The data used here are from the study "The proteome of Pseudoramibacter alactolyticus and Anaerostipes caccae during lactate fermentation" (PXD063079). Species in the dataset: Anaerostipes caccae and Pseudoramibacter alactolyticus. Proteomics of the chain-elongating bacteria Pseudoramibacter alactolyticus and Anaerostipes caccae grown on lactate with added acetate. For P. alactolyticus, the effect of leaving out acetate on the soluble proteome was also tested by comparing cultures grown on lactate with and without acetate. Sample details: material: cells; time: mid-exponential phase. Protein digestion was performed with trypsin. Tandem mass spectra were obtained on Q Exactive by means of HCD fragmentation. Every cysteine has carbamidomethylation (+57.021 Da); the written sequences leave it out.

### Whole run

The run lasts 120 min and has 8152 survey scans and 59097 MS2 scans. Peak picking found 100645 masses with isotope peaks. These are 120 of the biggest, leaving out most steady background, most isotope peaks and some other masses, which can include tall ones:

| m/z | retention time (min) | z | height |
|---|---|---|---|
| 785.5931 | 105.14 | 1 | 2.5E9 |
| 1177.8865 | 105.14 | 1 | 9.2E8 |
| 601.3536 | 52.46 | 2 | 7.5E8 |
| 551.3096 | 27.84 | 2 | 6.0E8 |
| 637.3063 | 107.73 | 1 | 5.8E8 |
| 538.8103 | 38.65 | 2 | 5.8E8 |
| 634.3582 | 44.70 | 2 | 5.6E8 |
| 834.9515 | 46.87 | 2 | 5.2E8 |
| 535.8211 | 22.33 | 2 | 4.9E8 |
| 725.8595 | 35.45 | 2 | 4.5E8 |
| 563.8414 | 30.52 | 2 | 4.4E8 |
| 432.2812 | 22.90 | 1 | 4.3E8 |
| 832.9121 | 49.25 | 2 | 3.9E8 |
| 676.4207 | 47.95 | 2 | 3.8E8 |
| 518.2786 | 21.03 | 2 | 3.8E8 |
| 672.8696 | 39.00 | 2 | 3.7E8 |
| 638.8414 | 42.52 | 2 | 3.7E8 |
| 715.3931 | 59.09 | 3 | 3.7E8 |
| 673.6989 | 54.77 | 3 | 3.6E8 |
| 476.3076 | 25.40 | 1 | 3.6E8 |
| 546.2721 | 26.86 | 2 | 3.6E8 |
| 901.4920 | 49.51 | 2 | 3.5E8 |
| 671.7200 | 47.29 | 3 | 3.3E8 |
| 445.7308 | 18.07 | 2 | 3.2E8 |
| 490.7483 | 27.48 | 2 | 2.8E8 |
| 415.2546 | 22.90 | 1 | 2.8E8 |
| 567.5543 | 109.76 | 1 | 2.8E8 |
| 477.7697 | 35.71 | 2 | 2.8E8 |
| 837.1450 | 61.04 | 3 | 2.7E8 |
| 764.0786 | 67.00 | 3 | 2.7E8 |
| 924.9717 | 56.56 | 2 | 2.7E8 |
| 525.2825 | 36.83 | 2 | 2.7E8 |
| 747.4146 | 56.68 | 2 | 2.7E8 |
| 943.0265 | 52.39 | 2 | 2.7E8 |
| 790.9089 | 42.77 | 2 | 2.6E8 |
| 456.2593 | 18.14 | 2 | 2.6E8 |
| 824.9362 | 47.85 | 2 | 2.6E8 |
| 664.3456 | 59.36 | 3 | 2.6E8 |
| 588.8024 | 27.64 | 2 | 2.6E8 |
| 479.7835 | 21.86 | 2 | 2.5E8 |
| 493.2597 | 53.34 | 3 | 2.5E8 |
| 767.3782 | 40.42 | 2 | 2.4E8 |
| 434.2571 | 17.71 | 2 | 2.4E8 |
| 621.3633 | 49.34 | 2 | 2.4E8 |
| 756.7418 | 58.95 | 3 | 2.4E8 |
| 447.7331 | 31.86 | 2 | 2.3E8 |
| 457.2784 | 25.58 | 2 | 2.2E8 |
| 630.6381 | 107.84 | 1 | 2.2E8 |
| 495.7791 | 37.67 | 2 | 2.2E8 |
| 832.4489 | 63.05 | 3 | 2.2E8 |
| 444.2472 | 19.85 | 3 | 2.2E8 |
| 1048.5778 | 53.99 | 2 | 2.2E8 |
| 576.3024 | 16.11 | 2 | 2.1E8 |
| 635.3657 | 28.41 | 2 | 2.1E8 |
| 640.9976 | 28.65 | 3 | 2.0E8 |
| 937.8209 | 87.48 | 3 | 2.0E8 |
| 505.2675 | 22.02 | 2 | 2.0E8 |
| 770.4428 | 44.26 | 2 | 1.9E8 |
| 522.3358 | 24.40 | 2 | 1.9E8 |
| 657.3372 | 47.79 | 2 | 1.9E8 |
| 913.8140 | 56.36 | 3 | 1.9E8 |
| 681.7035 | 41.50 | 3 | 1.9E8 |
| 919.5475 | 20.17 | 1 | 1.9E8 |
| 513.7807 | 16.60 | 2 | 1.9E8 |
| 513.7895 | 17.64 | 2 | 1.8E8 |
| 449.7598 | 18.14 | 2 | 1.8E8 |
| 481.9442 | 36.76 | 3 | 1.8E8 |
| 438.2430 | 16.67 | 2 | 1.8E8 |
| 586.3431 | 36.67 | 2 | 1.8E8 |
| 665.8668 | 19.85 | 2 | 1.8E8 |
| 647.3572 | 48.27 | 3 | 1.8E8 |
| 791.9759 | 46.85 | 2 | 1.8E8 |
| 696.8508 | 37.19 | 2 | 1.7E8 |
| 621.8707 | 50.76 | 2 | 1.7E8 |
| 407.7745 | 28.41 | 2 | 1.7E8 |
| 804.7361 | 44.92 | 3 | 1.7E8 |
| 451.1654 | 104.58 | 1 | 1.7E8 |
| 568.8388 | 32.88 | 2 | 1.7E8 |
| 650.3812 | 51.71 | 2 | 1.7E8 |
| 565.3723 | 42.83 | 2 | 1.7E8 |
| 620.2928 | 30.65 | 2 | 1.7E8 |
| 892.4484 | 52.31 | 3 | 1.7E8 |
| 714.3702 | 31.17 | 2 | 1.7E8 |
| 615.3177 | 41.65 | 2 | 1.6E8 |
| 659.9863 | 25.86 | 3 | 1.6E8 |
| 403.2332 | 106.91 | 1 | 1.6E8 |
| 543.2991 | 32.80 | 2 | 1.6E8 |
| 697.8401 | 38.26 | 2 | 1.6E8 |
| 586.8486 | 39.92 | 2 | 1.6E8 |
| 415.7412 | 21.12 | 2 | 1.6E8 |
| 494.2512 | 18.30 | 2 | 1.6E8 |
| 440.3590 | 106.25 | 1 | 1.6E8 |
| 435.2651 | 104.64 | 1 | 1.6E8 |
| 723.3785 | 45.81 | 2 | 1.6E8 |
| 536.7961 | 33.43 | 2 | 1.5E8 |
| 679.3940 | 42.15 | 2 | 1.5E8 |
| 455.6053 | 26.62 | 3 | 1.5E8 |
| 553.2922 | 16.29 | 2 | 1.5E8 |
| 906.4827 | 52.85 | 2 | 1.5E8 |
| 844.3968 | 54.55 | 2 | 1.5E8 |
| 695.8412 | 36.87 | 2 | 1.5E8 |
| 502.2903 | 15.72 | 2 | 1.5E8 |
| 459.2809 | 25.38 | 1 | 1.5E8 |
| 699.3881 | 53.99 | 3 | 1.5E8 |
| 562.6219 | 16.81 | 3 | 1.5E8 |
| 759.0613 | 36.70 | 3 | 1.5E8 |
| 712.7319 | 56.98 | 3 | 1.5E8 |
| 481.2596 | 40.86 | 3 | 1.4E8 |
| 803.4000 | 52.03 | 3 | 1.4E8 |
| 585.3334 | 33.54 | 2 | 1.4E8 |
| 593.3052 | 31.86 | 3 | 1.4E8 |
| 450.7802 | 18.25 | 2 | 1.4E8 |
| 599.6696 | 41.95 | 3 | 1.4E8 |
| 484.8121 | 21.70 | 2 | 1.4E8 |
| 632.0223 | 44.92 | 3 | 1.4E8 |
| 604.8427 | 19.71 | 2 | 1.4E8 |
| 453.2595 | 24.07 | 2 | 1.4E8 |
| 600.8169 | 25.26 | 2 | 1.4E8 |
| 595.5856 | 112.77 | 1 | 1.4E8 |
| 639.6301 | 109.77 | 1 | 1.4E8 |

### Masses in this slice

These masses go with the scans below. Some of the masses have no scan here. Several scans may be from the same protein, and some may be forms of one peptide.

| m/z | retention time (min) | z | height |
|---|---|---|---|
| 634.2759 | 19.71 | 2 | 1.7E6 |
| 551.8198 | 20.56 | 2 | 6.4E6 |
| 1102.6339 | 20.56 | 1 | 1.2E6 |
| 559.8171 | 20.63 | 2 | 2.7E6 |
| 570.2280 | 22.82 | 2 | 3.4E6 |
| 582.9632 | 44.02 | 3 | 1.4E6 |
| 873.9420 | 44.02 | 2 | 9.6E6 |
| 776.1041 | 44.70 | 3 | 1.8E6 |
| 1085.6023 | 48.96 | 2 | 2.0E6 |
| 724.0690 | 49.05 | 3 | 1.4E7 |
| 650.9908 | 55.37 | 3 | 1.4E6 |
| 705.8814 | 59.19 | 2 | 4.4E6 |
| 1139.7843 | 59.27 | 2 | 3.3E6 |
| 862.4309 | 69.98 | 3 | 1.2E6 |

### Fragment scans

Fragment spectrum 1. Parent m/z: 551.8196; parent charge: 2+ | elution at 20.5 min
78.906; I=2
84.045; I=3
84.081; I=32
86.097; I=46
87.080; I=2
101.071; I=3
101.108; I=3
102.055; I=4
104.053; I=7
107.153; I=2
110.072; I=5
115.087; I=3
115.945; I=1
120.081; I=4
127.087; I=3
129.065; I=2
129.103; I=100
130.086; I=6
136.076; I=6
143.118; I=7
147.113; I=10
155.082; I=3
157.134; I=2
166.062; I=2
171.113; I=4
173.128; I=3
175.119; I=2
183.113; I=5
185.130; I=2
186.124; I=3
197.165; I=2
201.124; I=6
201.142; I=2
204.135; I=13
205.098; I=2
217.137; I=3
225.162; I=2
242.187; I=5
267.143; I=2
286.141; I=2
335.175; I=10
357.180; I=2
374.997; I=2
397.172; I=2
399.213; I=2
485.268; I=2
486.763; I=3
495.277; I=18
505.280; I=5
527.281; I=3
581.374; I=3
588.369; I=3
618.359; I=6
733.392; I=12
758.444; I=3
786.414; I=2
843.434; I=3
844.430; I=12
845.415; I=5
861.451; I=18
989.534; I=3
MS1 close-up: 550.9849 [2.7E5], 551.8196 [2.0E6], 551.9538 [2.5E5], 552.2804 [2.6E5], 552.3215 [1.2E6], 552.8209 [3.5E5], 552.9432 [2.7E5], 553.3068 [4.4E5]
Ions assigned: y1-H2O (129.103) | immonium L/I (86.097) | immonium K-NH3 (84.081) | y8 (861.451) | y9^2 (495.277) | y2 (204.135) | y8-NH3 (844.430) | y7 (733.392) | y1 (147.113) | y3 (335.175) | internal-LG-CO (143.118) | immonium M (104.053) | y1-NH3 (130.086) | y6 (618.359) | b2 (242.187) | y5 (505.280) | internal-LG (171.113) | immonium Q-NH3 (84.045) | immonium Q (101.071) | y8-H2O (843.434) | y9-NH3^2 (486.763) | immonium K (101.108) | y2-H2O (186.124) | internal-QDL (357.180) | b4 (485.268) | internal-DLG (286.141) | b2-NH3 (225.162)
Potential peptides: {"IKQDLGLMGK": "very strong, 99%"}
From: Glycerol-3-phosphate cytidylyltransferase (tagD, B0M984, Anaerostipes caccae)

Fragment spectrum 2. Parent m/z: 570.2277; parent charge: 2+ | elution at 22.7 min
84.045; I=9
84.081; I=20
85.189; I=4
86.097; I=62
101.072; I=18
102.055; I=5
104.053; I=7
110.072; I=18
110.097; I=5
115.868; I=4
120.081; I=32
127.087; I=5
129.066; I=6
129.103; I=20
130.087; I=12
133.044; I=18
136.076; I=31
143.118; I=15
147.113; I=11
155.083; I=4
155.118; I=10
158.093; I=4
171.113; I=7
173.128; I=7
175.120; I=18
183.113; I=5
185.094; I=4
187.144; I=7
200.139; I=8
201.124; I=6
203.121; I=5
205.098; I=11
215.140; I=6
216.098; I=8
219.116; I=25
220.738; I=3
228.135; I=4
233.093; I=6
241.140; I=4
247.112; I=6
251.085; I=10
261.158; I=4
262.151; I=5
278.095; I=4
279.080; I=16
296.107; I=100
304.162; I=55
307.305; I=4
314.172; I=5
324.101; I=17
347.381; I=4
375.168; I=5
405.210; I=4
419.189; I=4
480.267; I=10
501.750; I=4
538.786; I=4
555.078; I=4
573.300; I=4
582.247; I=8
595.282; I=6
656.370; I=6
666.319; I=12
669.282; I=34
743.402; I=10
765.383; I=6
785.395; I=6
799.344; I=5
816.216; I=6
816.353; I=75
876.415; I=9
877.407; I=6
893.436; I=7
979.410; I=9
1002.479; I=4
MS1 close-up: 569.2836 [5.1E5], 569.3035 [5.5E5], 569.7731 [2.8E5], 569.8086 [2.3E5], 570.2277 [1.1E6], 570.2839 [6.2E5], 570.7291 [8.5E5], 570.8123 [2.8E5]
Ions assigned: a2 (296.107) | y6 (816.353) | y2 (304.162) | y5 (669.282) | immonium F (120.081) | immonium Y (136.076) | y1 (175.120) | a1 (133.044) | b2 (324.101) | y7 (979.410) | immonium E-H2O (84.045) | y4 (582.247) | immonium E (102.055) | y3 (419.189) | y1-NH3 (158.093)
Potential peptides: {"CYFSYDER": "very strong, 99%"}
From: Glycerol-3-phosphate cytidylyltransferase (tagD, B0M984, Anaerostipes caccae)

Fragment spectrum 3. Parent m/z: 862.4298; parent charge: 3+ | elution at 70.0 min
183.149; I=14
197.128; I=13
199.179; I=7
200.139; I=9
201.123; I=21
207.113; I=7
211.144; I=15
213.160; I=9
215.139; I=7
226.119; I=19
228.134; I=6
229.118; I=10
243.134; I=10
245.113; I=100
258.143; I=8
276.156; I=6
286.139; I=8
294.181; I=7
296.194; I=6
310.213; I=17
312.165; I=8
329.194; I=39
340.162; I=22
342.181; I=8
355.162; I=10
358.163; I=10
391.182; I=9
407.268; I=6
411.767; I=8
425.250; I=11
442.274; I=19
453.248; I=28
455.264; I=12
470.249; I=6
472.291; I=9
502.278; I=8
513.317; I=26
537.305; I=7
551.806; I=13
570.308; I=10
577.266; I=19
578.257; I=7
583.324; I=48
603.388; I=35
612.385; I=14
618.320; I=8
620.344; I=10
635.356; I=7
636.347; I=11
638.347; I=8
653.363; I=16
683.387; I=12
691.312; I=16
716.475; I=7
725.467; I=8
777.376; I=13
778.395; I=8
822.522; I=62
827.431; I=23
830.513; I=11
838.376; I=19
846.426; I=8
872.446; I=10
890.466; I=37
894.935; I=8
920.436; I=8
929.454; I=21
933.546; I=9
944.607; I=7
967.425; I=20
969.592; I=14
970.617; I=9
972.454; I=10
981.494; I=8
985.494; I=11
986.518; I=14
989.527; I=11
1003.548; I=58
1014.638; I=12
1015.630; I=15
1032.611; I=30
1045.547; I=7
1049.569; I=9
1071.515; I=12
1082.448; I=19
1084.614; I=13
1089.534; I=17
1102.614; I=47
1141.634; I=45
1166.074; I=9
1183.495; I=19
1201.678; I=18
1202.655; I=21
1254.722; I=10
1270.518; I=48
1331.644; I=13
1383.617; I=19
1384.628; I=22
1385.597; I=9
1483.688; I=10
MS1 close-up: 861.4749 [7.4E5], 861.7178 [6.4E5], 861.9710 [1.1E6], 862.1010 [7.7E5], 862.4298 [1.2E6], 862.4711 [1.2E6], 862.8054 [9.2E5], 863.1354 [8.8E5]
Ions assigned: b9 (1003.548) | y10 (1270.518) | b10 (1102.614) | b8 (890.466) | y11+i (1384.628) | y7 (967.425) | b4 (442.274) | y11 (1383.617) | y8 (1082.448) | y4 (577.266) | y9 (1183.495) | y6 (838.376) | b11 (1201.678) | y5 (691.312) | b9-NH3 (986.518) | b10-H2O (1084.614) | b7 (777.376) | b10^2 (551.806) | b8-H2O (872.446) | y3 (391.182) | b2 (200.139) | internal-LGD (286.139) | b9^2 (502.278) | y2-H2O (258.143) | y2 (276.156)
Potential peptides: {"AKELGDYLIVVLSTDEFNWDEK at M+1": "strong, 90%"}
From: Glycerol-3-phosphate cytidylyltransferase (tagD, B0M984, Anaerostipes caccae)

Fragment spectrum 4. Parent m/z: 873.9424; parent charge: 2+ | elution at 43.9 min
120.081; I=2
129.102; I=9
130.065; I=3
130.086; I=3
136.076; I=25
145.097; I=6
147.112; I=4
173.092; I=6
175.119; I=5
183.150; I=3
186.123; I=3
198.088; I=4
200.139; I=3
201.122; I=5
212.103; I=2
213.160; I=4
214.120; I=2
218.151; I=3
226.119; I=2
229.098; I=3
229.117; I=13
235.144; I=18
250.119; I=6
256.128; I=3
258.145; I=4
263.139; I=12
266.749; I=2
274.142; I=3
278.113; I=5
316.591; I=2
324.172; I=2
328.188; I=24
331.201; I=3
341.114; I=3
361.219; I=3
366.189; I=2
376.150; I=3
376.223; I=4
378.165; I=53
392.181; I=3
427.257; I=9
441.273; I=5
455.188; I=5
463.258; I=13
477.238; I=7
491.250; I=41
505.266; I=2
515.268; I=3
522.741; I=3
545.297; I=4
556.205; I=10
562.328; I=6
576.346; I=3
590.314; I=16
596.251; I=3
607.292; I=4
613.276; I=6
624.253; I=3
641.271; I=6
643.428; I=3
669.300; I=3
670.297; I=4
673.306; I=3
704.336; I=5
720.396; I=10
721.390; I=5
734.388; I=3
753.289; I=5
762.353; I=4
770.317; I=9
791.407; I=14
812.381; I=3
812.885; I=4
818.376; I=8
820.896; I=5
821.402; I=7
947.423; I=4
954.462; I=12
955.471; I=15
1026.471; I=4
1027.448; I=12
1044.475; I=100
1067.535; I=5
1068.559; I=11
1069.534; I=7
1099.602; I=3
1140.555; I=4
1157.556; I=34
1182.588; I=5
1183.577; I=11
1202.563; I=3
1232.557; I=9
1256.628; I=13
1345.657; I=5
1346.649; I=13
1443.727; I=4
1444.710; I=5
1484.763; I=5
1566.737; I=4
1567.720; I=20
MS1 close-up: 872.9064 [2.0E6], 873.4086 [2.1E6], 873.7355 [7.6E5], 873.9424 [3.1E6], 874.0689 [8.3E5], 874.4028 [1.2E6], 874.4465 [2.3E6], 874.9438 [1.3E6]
Ions assigned: y8 (1044.475) | b3 (378.165) | b4 (491.250) | y9 (1157.556) | immonium Y (136.076) | internal-VDL (328.188) | a2 (235.144) | b5 (590.314) | y10 (1256.628) | internal-DL (229.117) | a4 (463.258) | y8-NH3 (1027.448) | b2 (263.139) | y1-H2O (129.102) | internal-VDLV (427.257) | y6 (818.376) | internal-PENNW (641.271) | internal-DL-CO (201.122) | y5 (704.336) | internal-PENN (455.188) | internal-DLVI (441.273) | y2-NH3 (258.145) | b10-NH3 (1140.555) | y7 (947.423) | y1 (147.112) | internal-LV (213.160) | y8-H2O (1026.471) | y1-NH3 (130.086) | y8^2 (522.741)
Potential peptides: {"YVDLVIPENNWEQK": "very strong, 99%"}
From: Glycerol-3-phosphate cytidylyltransferase (tagD, B0M984, Anaerostipes caccae)

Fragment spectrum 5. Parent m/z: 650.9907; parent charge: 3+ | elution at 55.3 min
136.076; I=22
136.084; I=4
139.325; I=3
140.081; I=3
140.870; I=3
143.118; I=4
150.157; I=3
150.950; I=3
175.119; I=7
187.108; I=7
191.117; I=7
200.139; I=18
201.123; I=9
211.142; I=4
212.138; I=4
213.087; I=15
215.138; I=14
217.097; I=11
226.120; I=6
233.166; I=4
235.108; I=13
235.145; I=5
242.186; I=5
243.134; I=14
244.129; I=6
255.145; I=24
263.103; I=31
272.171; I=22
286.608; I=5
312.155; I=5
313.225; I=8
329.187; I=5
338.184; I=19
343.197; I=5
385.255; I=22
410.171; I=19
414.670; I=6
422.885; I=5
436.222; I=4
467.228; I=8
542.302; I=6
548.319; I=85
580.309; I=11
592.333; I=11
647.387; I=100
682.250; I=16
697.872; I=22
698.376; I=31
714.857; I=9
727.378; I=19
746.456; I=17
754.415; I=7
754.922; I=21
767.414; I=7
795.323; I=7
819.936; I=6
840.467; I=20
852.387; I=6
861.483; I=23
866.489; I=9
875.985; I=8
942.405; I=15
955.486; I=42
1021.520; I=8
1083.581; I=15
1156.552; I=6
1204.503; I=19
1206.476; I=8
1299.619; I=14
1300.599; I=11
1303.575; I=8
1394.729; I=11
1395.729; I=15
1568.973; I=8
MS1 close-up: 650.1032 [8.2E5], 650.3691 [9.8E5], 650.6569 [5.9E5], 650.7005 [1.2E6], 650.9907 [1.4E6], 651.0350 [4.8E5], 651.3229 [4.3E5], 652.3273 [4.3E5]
Ions assigned: y5 (647.387) | y4 (548.319) | b2 (263.103) | y2-NH3 (255.145) | y7 (861.483) | y3 (385.255) | y2 (272.171) | immonium Y (136.076) | b9 (1204.503) | b3 (410.171) | y6 (746.456) | a2 (235.108) | b10 (1303.575) | y8 (1021.520) | y1 (175.119) | internal-KD (244.129) | internal-LK (242.186)
Potential peptides: {"FDFLKDYCDVVYLPR at M+1": "very strong, 99%"}
From: Glycerol-3-phosphate cytidylyltransferase (tagD, B0M984, Anaerostipes caccae)

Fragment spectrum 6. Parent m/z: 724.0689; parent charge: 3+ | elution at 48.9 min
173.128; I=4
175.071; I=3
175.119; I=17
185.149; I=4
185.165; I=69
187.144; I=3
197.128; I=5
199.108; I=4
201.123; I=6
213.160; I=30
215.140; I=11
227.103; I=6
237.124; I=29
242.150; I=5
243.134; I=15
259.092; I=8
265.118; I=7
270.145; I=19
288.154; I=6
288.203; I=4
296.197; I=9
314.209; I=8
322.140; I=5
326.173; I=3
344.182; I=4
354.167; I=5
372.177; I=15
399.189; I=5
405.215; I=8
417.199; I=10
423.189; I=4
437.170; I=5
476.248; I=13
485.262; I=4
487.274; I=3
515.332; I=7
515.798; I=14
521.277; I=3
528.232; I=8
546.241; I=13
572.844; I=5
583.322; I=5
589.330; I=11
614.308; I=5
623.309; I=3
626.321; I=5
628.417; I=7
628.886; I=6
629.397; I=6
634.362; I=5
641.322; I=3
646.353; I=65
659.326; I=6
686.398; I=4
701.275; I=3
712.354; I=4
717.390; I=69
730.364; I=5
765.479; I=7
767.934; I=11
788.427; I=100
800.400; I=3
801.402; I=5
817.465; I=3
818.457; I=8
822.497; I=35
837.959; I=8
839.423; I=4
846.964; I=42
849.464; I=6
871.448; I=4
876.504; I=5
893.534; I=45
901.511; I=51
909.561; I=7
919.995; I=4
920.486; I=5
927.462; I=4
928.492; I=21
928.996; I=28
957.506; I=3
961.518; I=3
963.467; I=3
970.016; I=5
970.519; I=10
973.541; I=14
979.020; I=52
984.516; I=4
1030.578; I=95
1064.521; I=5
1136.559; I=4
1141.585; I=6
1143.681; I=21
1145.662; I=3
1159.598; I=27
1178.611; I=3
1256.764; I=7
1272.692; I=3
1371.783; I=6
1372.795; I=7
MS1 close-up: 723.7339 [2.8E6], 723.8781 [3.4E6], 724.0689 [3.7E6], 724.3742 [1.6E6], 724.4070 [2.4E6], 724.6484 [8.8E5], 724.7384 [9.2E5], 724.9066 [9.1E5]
Ions assigned: a2 (185.165) | y17^2 (979.020) | y8 (893.534) | y15^2 (846.964) | y7 (822.497) | b2 (213.160) | internal-TY-CO (237.124) | y16^2+i (928.996) | y10 (1143.681) | y16^2 (928.492) | y1 (175.119) | y9^2 (515.798) | internal-IT (215.140) | y13^2 (767.934) | y17-H2O^2+i (970.519) | b3-H2O (296.197) | y14^2 (818.457) | b3 (314.209) | y15-H2O^2 (837.959) | y6 (765.479) | y11 (1256.764) | y4 (515.332) | internal-TY (265.118) | y5 (628.417) | y12+i (1372.795) | y12 (1371.783) | y11^2 (628.886) | internal-TYG (322.140) | y8-NH3 (876.504) | y17-H2O^2 (970.016) | internal-GTYD (437.170) | internal-IT-H2O (197.128) | y12^2 (686.398) | y2 (288.203) | internal-TYGT (423.189) | internal-IT-CO (187.144)
Potential peptides: {"VITYGTYDLLHAGHINLLR at M+1": "very strong, 99%"}
From: Glycerol-3-phosphate cytidylyltransferase (tagD, B0M984, Anaerostipes caccae)

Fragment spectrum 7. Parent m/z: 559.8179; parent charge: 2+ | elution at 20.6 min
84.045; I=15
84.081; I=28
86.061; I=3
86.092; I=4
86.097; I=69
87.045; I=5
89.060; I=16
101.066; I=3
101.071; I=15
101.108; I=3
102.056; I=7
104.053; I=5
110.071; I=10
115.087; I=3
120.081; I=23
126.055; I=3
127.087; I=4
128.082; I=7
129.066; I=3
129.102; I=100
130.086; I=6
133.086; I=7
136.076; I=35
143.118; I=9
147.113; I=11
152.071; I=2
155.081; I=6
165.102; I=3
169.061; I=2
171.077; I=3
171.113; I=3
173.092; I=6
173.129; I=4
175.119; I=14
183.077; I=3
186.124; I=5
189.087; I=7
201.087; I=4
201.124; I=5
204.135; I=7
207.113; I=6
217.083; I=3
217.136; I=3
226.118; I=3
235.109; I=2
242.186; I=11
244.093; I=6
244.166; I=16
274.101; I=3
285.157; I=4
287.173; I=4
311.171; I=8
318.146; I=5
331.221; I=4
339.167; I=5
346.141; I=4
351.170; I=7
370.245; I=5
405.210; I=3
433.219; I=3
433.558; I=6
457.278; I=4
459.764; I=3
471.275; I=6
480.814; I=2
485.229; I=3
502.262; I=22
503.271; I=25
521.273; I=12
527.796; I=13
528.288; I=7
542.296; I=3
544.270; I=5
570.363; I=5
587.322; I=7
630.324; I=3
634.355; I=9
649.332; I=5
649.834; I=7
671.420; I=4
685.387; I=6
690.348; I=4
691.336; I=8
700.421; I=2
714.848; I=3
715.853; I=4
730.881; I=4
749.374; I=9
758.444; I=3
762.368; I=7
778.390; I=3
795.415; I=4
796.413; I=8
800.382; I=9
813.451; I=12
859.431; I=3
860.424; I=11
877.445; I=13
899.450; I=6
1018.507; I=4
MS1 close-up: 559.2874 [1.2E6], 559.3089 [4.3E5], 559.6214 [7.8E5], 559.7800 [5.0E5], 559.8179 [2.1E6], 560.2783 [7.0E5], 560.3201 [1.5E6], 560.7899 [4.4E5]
Against scan 1, the neutral mass is about 16.00 Da heavier. The peaks in common include that scan's b2, y1 and y2. Shifted by that mass: that scan's y3 to 351.170, y5 to 521.273, y6 to 634.355, y7 to 749.374, y8 to 877.445.
Ions assigned: y1-H2O (129.102) | immonium L/I (86.097) | immonium K-NH3 (84.081) | y9^2 (503.271) | immonium Q-NH3 (84.045) | immonium Q (101.071) | y8 (877.445) | y5 (521.273) | y8-NH3 (860.424) | y1 (147.113) | b2 (242.186) | y6 (634.355) | y7 (749.374) | y3 (351.170) | y2 (204.135) | y7-CH4SO (685.387) | y1-NH3 (130.086) | y9-CH4SO^2 (471.275) | immonium M (104.053) | internal-GLM(+15.99) (318.146) | y6-CH4SO (570.363) | y2-H2O (186.124) | b3 (370.245) | y3-CH4SO (287.173) | y5-CH4SO (457.278) | immonium K (101.108) | y8-H2O (859.431)
Potential peptides: {"IKQDLGLM(+15.99)GK": "very strong, 99%"}
From: Glycerol-3-phosphate cytidylyltransferase (tagD, B0M984, Anaerostipes caccae)

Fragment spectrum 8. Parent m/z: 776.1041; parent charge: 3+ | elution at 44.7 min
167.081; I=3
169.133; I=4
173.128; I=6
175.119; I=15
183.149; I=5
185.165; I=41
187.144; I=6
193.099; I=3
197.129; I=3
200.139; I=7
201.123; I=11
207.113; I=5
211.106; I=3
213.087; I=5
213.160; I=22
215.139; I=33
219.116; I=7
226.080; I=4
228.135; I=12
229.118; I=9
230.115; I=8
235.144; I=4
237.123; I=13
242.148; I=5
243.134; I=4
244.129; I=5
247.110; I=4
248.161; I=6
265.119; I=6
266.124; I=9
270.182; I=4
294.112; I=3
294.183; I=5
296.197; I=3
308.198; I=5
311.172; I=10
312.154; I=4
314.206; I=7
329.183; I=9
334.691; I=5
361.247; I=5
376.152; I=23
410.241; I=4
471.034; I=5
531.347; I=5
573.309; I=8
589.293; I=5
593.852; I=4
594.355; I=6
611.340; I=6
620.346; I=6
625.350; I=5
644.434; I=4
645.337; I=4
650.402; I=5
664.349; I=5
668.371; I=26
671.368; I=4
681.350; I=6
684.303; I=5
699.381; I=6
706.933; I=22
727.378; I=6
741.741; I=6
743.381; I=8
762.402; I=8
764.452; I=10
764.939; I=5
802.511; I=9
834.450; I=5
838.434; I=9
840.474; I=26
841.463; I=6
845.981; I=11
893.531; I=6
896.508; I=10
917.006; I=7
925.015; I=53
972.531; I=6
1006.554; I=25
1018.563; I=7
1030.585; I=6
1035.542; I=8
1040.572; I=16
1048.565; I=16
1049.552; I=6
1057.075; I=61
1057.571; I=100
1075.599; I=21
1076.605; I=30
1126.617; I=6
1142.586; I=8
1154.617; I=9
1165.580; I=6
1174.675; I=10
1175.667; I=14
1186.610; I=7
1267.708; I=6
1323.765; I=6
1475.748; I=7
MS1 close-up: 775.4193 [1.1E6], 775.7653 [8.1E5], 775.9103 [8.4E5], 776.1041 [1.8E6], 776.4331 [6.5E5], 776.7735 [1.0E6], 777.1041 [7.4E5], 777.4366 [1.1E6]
Ions assigned: y18^2+i (1057.571) | y18^2 (1057.075) | y16^2 (925.015) | a2 (185.165) | y17^2 (1006.554) | y12^2 (706.933) | b2 (213.160) | y18-NH3^2 (1048.565) | y1 (175.119) | y14^2 (845.981) | y15^2 (896.508) | y13^2 (764.452) | internal-HAG (266.124) | b3 (314.206) | y10^2+i (594.355) | y11^2 (650.402) | y10^2 (593.852) | y17^3 (671.368) | b3-H2O (296.197)
Potential peptides: {"VITYGTYDLLHAGHINLLRR at M+1": "very strong, 99%"}
From: Glycerol-3-phosphate cytidylyltransferase (tagD, B0M984, Anaerostipes caccae)

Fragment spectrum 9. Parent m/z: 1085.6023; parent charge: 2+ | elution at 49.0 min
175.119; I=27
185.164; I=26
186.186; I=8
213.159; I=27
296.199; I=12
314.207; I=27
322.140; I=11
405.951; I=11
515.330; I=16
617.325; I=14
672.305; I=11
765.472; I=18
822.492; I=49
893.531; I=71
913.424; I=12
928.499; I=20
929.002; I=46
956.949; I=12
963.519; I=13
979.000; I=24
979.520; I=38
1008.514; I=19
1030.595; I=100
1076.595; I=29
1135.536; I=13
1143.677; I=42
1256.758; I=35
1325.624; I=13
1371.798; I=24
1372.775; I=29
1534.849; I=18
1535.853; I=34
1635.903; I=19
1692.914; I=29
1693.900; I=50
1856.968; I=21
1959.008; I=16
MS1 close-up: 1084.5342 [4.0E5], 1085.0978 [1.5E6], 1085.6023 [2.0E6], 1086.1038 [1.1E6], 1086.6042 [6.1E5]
Ions assigned: y9 (1030.595) | y8 (893.531) | y7 (822.492) | y16^2+i (929.002) | y10 (1143.677) | y11 (1256.758) | y13+i (1535.853) | y15 (1692.914) | precursor-NH3^2 (1076.595) | b3 (314.207) | b2 (213.159) | y1 (175.119) | a2 (185.164) | y12 (1371.798) | y16^2 (928.499) | y14 (1635.903) | b9-H2O (1008.514) | y13 (1534.849) | y6 (765.472) | y4 (515.330) | b6-H2O (617.325) | b8 (913.424) | b3-H2O (296.199) | internal-TYG (322.140)
Potential peptides: {"VITYGTYDLLHAGHINLLR at M+1": "very strong, 99%"}
From: Glycerol-3-phosphate cytidylyltransferase (tagD, B0M984, Anaerostipes caccae)

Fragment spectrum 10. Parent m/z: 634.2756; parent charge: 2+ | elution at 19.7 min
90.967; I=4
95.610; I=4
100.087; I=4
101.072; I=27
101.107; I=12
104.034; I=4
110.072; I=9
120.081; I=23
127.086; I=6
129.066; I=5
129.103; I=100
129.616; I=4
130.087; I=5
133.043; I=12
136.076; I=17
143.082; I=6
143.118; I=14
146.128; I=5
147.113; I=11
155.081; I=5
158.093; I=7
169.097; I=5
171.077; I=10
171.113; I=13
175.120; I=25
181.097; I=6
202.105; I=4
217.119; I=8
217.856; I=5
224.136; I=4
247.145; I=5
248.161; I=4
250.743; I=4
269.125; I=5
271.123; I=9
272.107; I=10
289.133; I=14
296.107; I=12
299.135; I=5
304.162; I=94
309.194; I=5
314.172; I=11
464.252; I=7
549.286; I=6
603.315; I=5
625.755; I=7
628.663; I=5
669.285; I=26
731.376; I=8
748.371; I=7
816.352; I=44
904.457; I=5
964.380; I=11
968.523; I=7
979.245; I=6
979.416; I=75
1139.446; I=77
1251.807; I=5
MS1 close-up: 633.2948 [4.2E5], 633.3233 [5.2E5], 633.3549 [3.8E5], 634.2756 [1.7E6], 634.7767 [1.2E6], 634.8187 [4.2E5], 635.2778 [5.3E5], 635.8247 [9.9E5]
Compared with scan 2, this peptide measures about 128.10 Da heavier. Shared peaks include that scan's y1, y2, y5, y6 and y7.
Ions assigned: y2 (304.162) | y8 (1139.446) | y7 (979.416) | y6 (816.352) | y5 (669.285) | y1 (175.120) | immonium F (120.081) | immonium Y (136.076) | b2 (289.133) | a1 (101.107) | immonium C(cam) (133.043) | b7 (964.380) | b2-NH3 (272.107) | b2-H2O (271.123) | y1-NH3 (158.093) | precursor-NH3^2 (625.755)
Potential peptides: {"KCYFSYDER": "very strong, 99%"}
From: Glycerol-3-phosphate cytidylyltransferase (tagD, B0M984, Anaerostipes caccae)

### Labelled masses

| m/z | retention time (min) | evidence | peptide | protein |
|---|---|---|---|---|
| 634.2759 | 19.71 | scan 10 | KCYFSYDER | tagD |
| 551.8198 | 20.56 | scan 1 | IKQDLGLMGK | tagD |
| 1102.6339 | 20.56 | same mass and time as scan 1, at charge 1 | IKQDLGLMGK | tagD |
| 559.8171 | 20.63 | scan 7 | IKQDLGLM(+15.99)GK | tagD |
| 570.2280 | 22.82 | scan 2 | CYFSYDER | tagD |
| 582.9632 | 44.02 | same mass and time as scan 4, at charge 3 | YVDLVIPENNWEQK | tagD |
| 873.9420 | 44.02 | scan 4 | YVDLVIPENNWEQK | tagD |
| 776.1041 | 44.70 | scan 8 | VITYGTYDLLHAGHINLLRR at M+1 | tagD |
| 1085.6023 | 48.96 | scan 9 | VITYGTYDLLHAGHINLLR at M+1 | tagD |
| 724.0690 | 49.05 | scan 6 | VITYGTYDLLHAGHINLLR at M+1 | tagD |
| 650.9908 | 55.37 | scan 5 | FDFLKDYCDVVYLPR at M+1 | tagD |
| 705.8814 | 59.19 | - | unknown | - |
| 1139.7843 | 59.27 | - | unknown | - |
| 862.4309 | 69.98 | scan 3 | AKELGDYLIVVLSTDEFNWDEK at M+1 | tagD |

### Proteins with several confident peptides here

- Scans 1, 2, 3, 4, 5, 6, 7, 8, 9 and 10: 8 peptides of Glycerol-3-phosphate cytidylyltransferase (tagD, B0M984, Anaerostipes caccae). These scans cover residues 4-45, 48-56, 65-78, 100-114 and 123-132 of its 136 residues.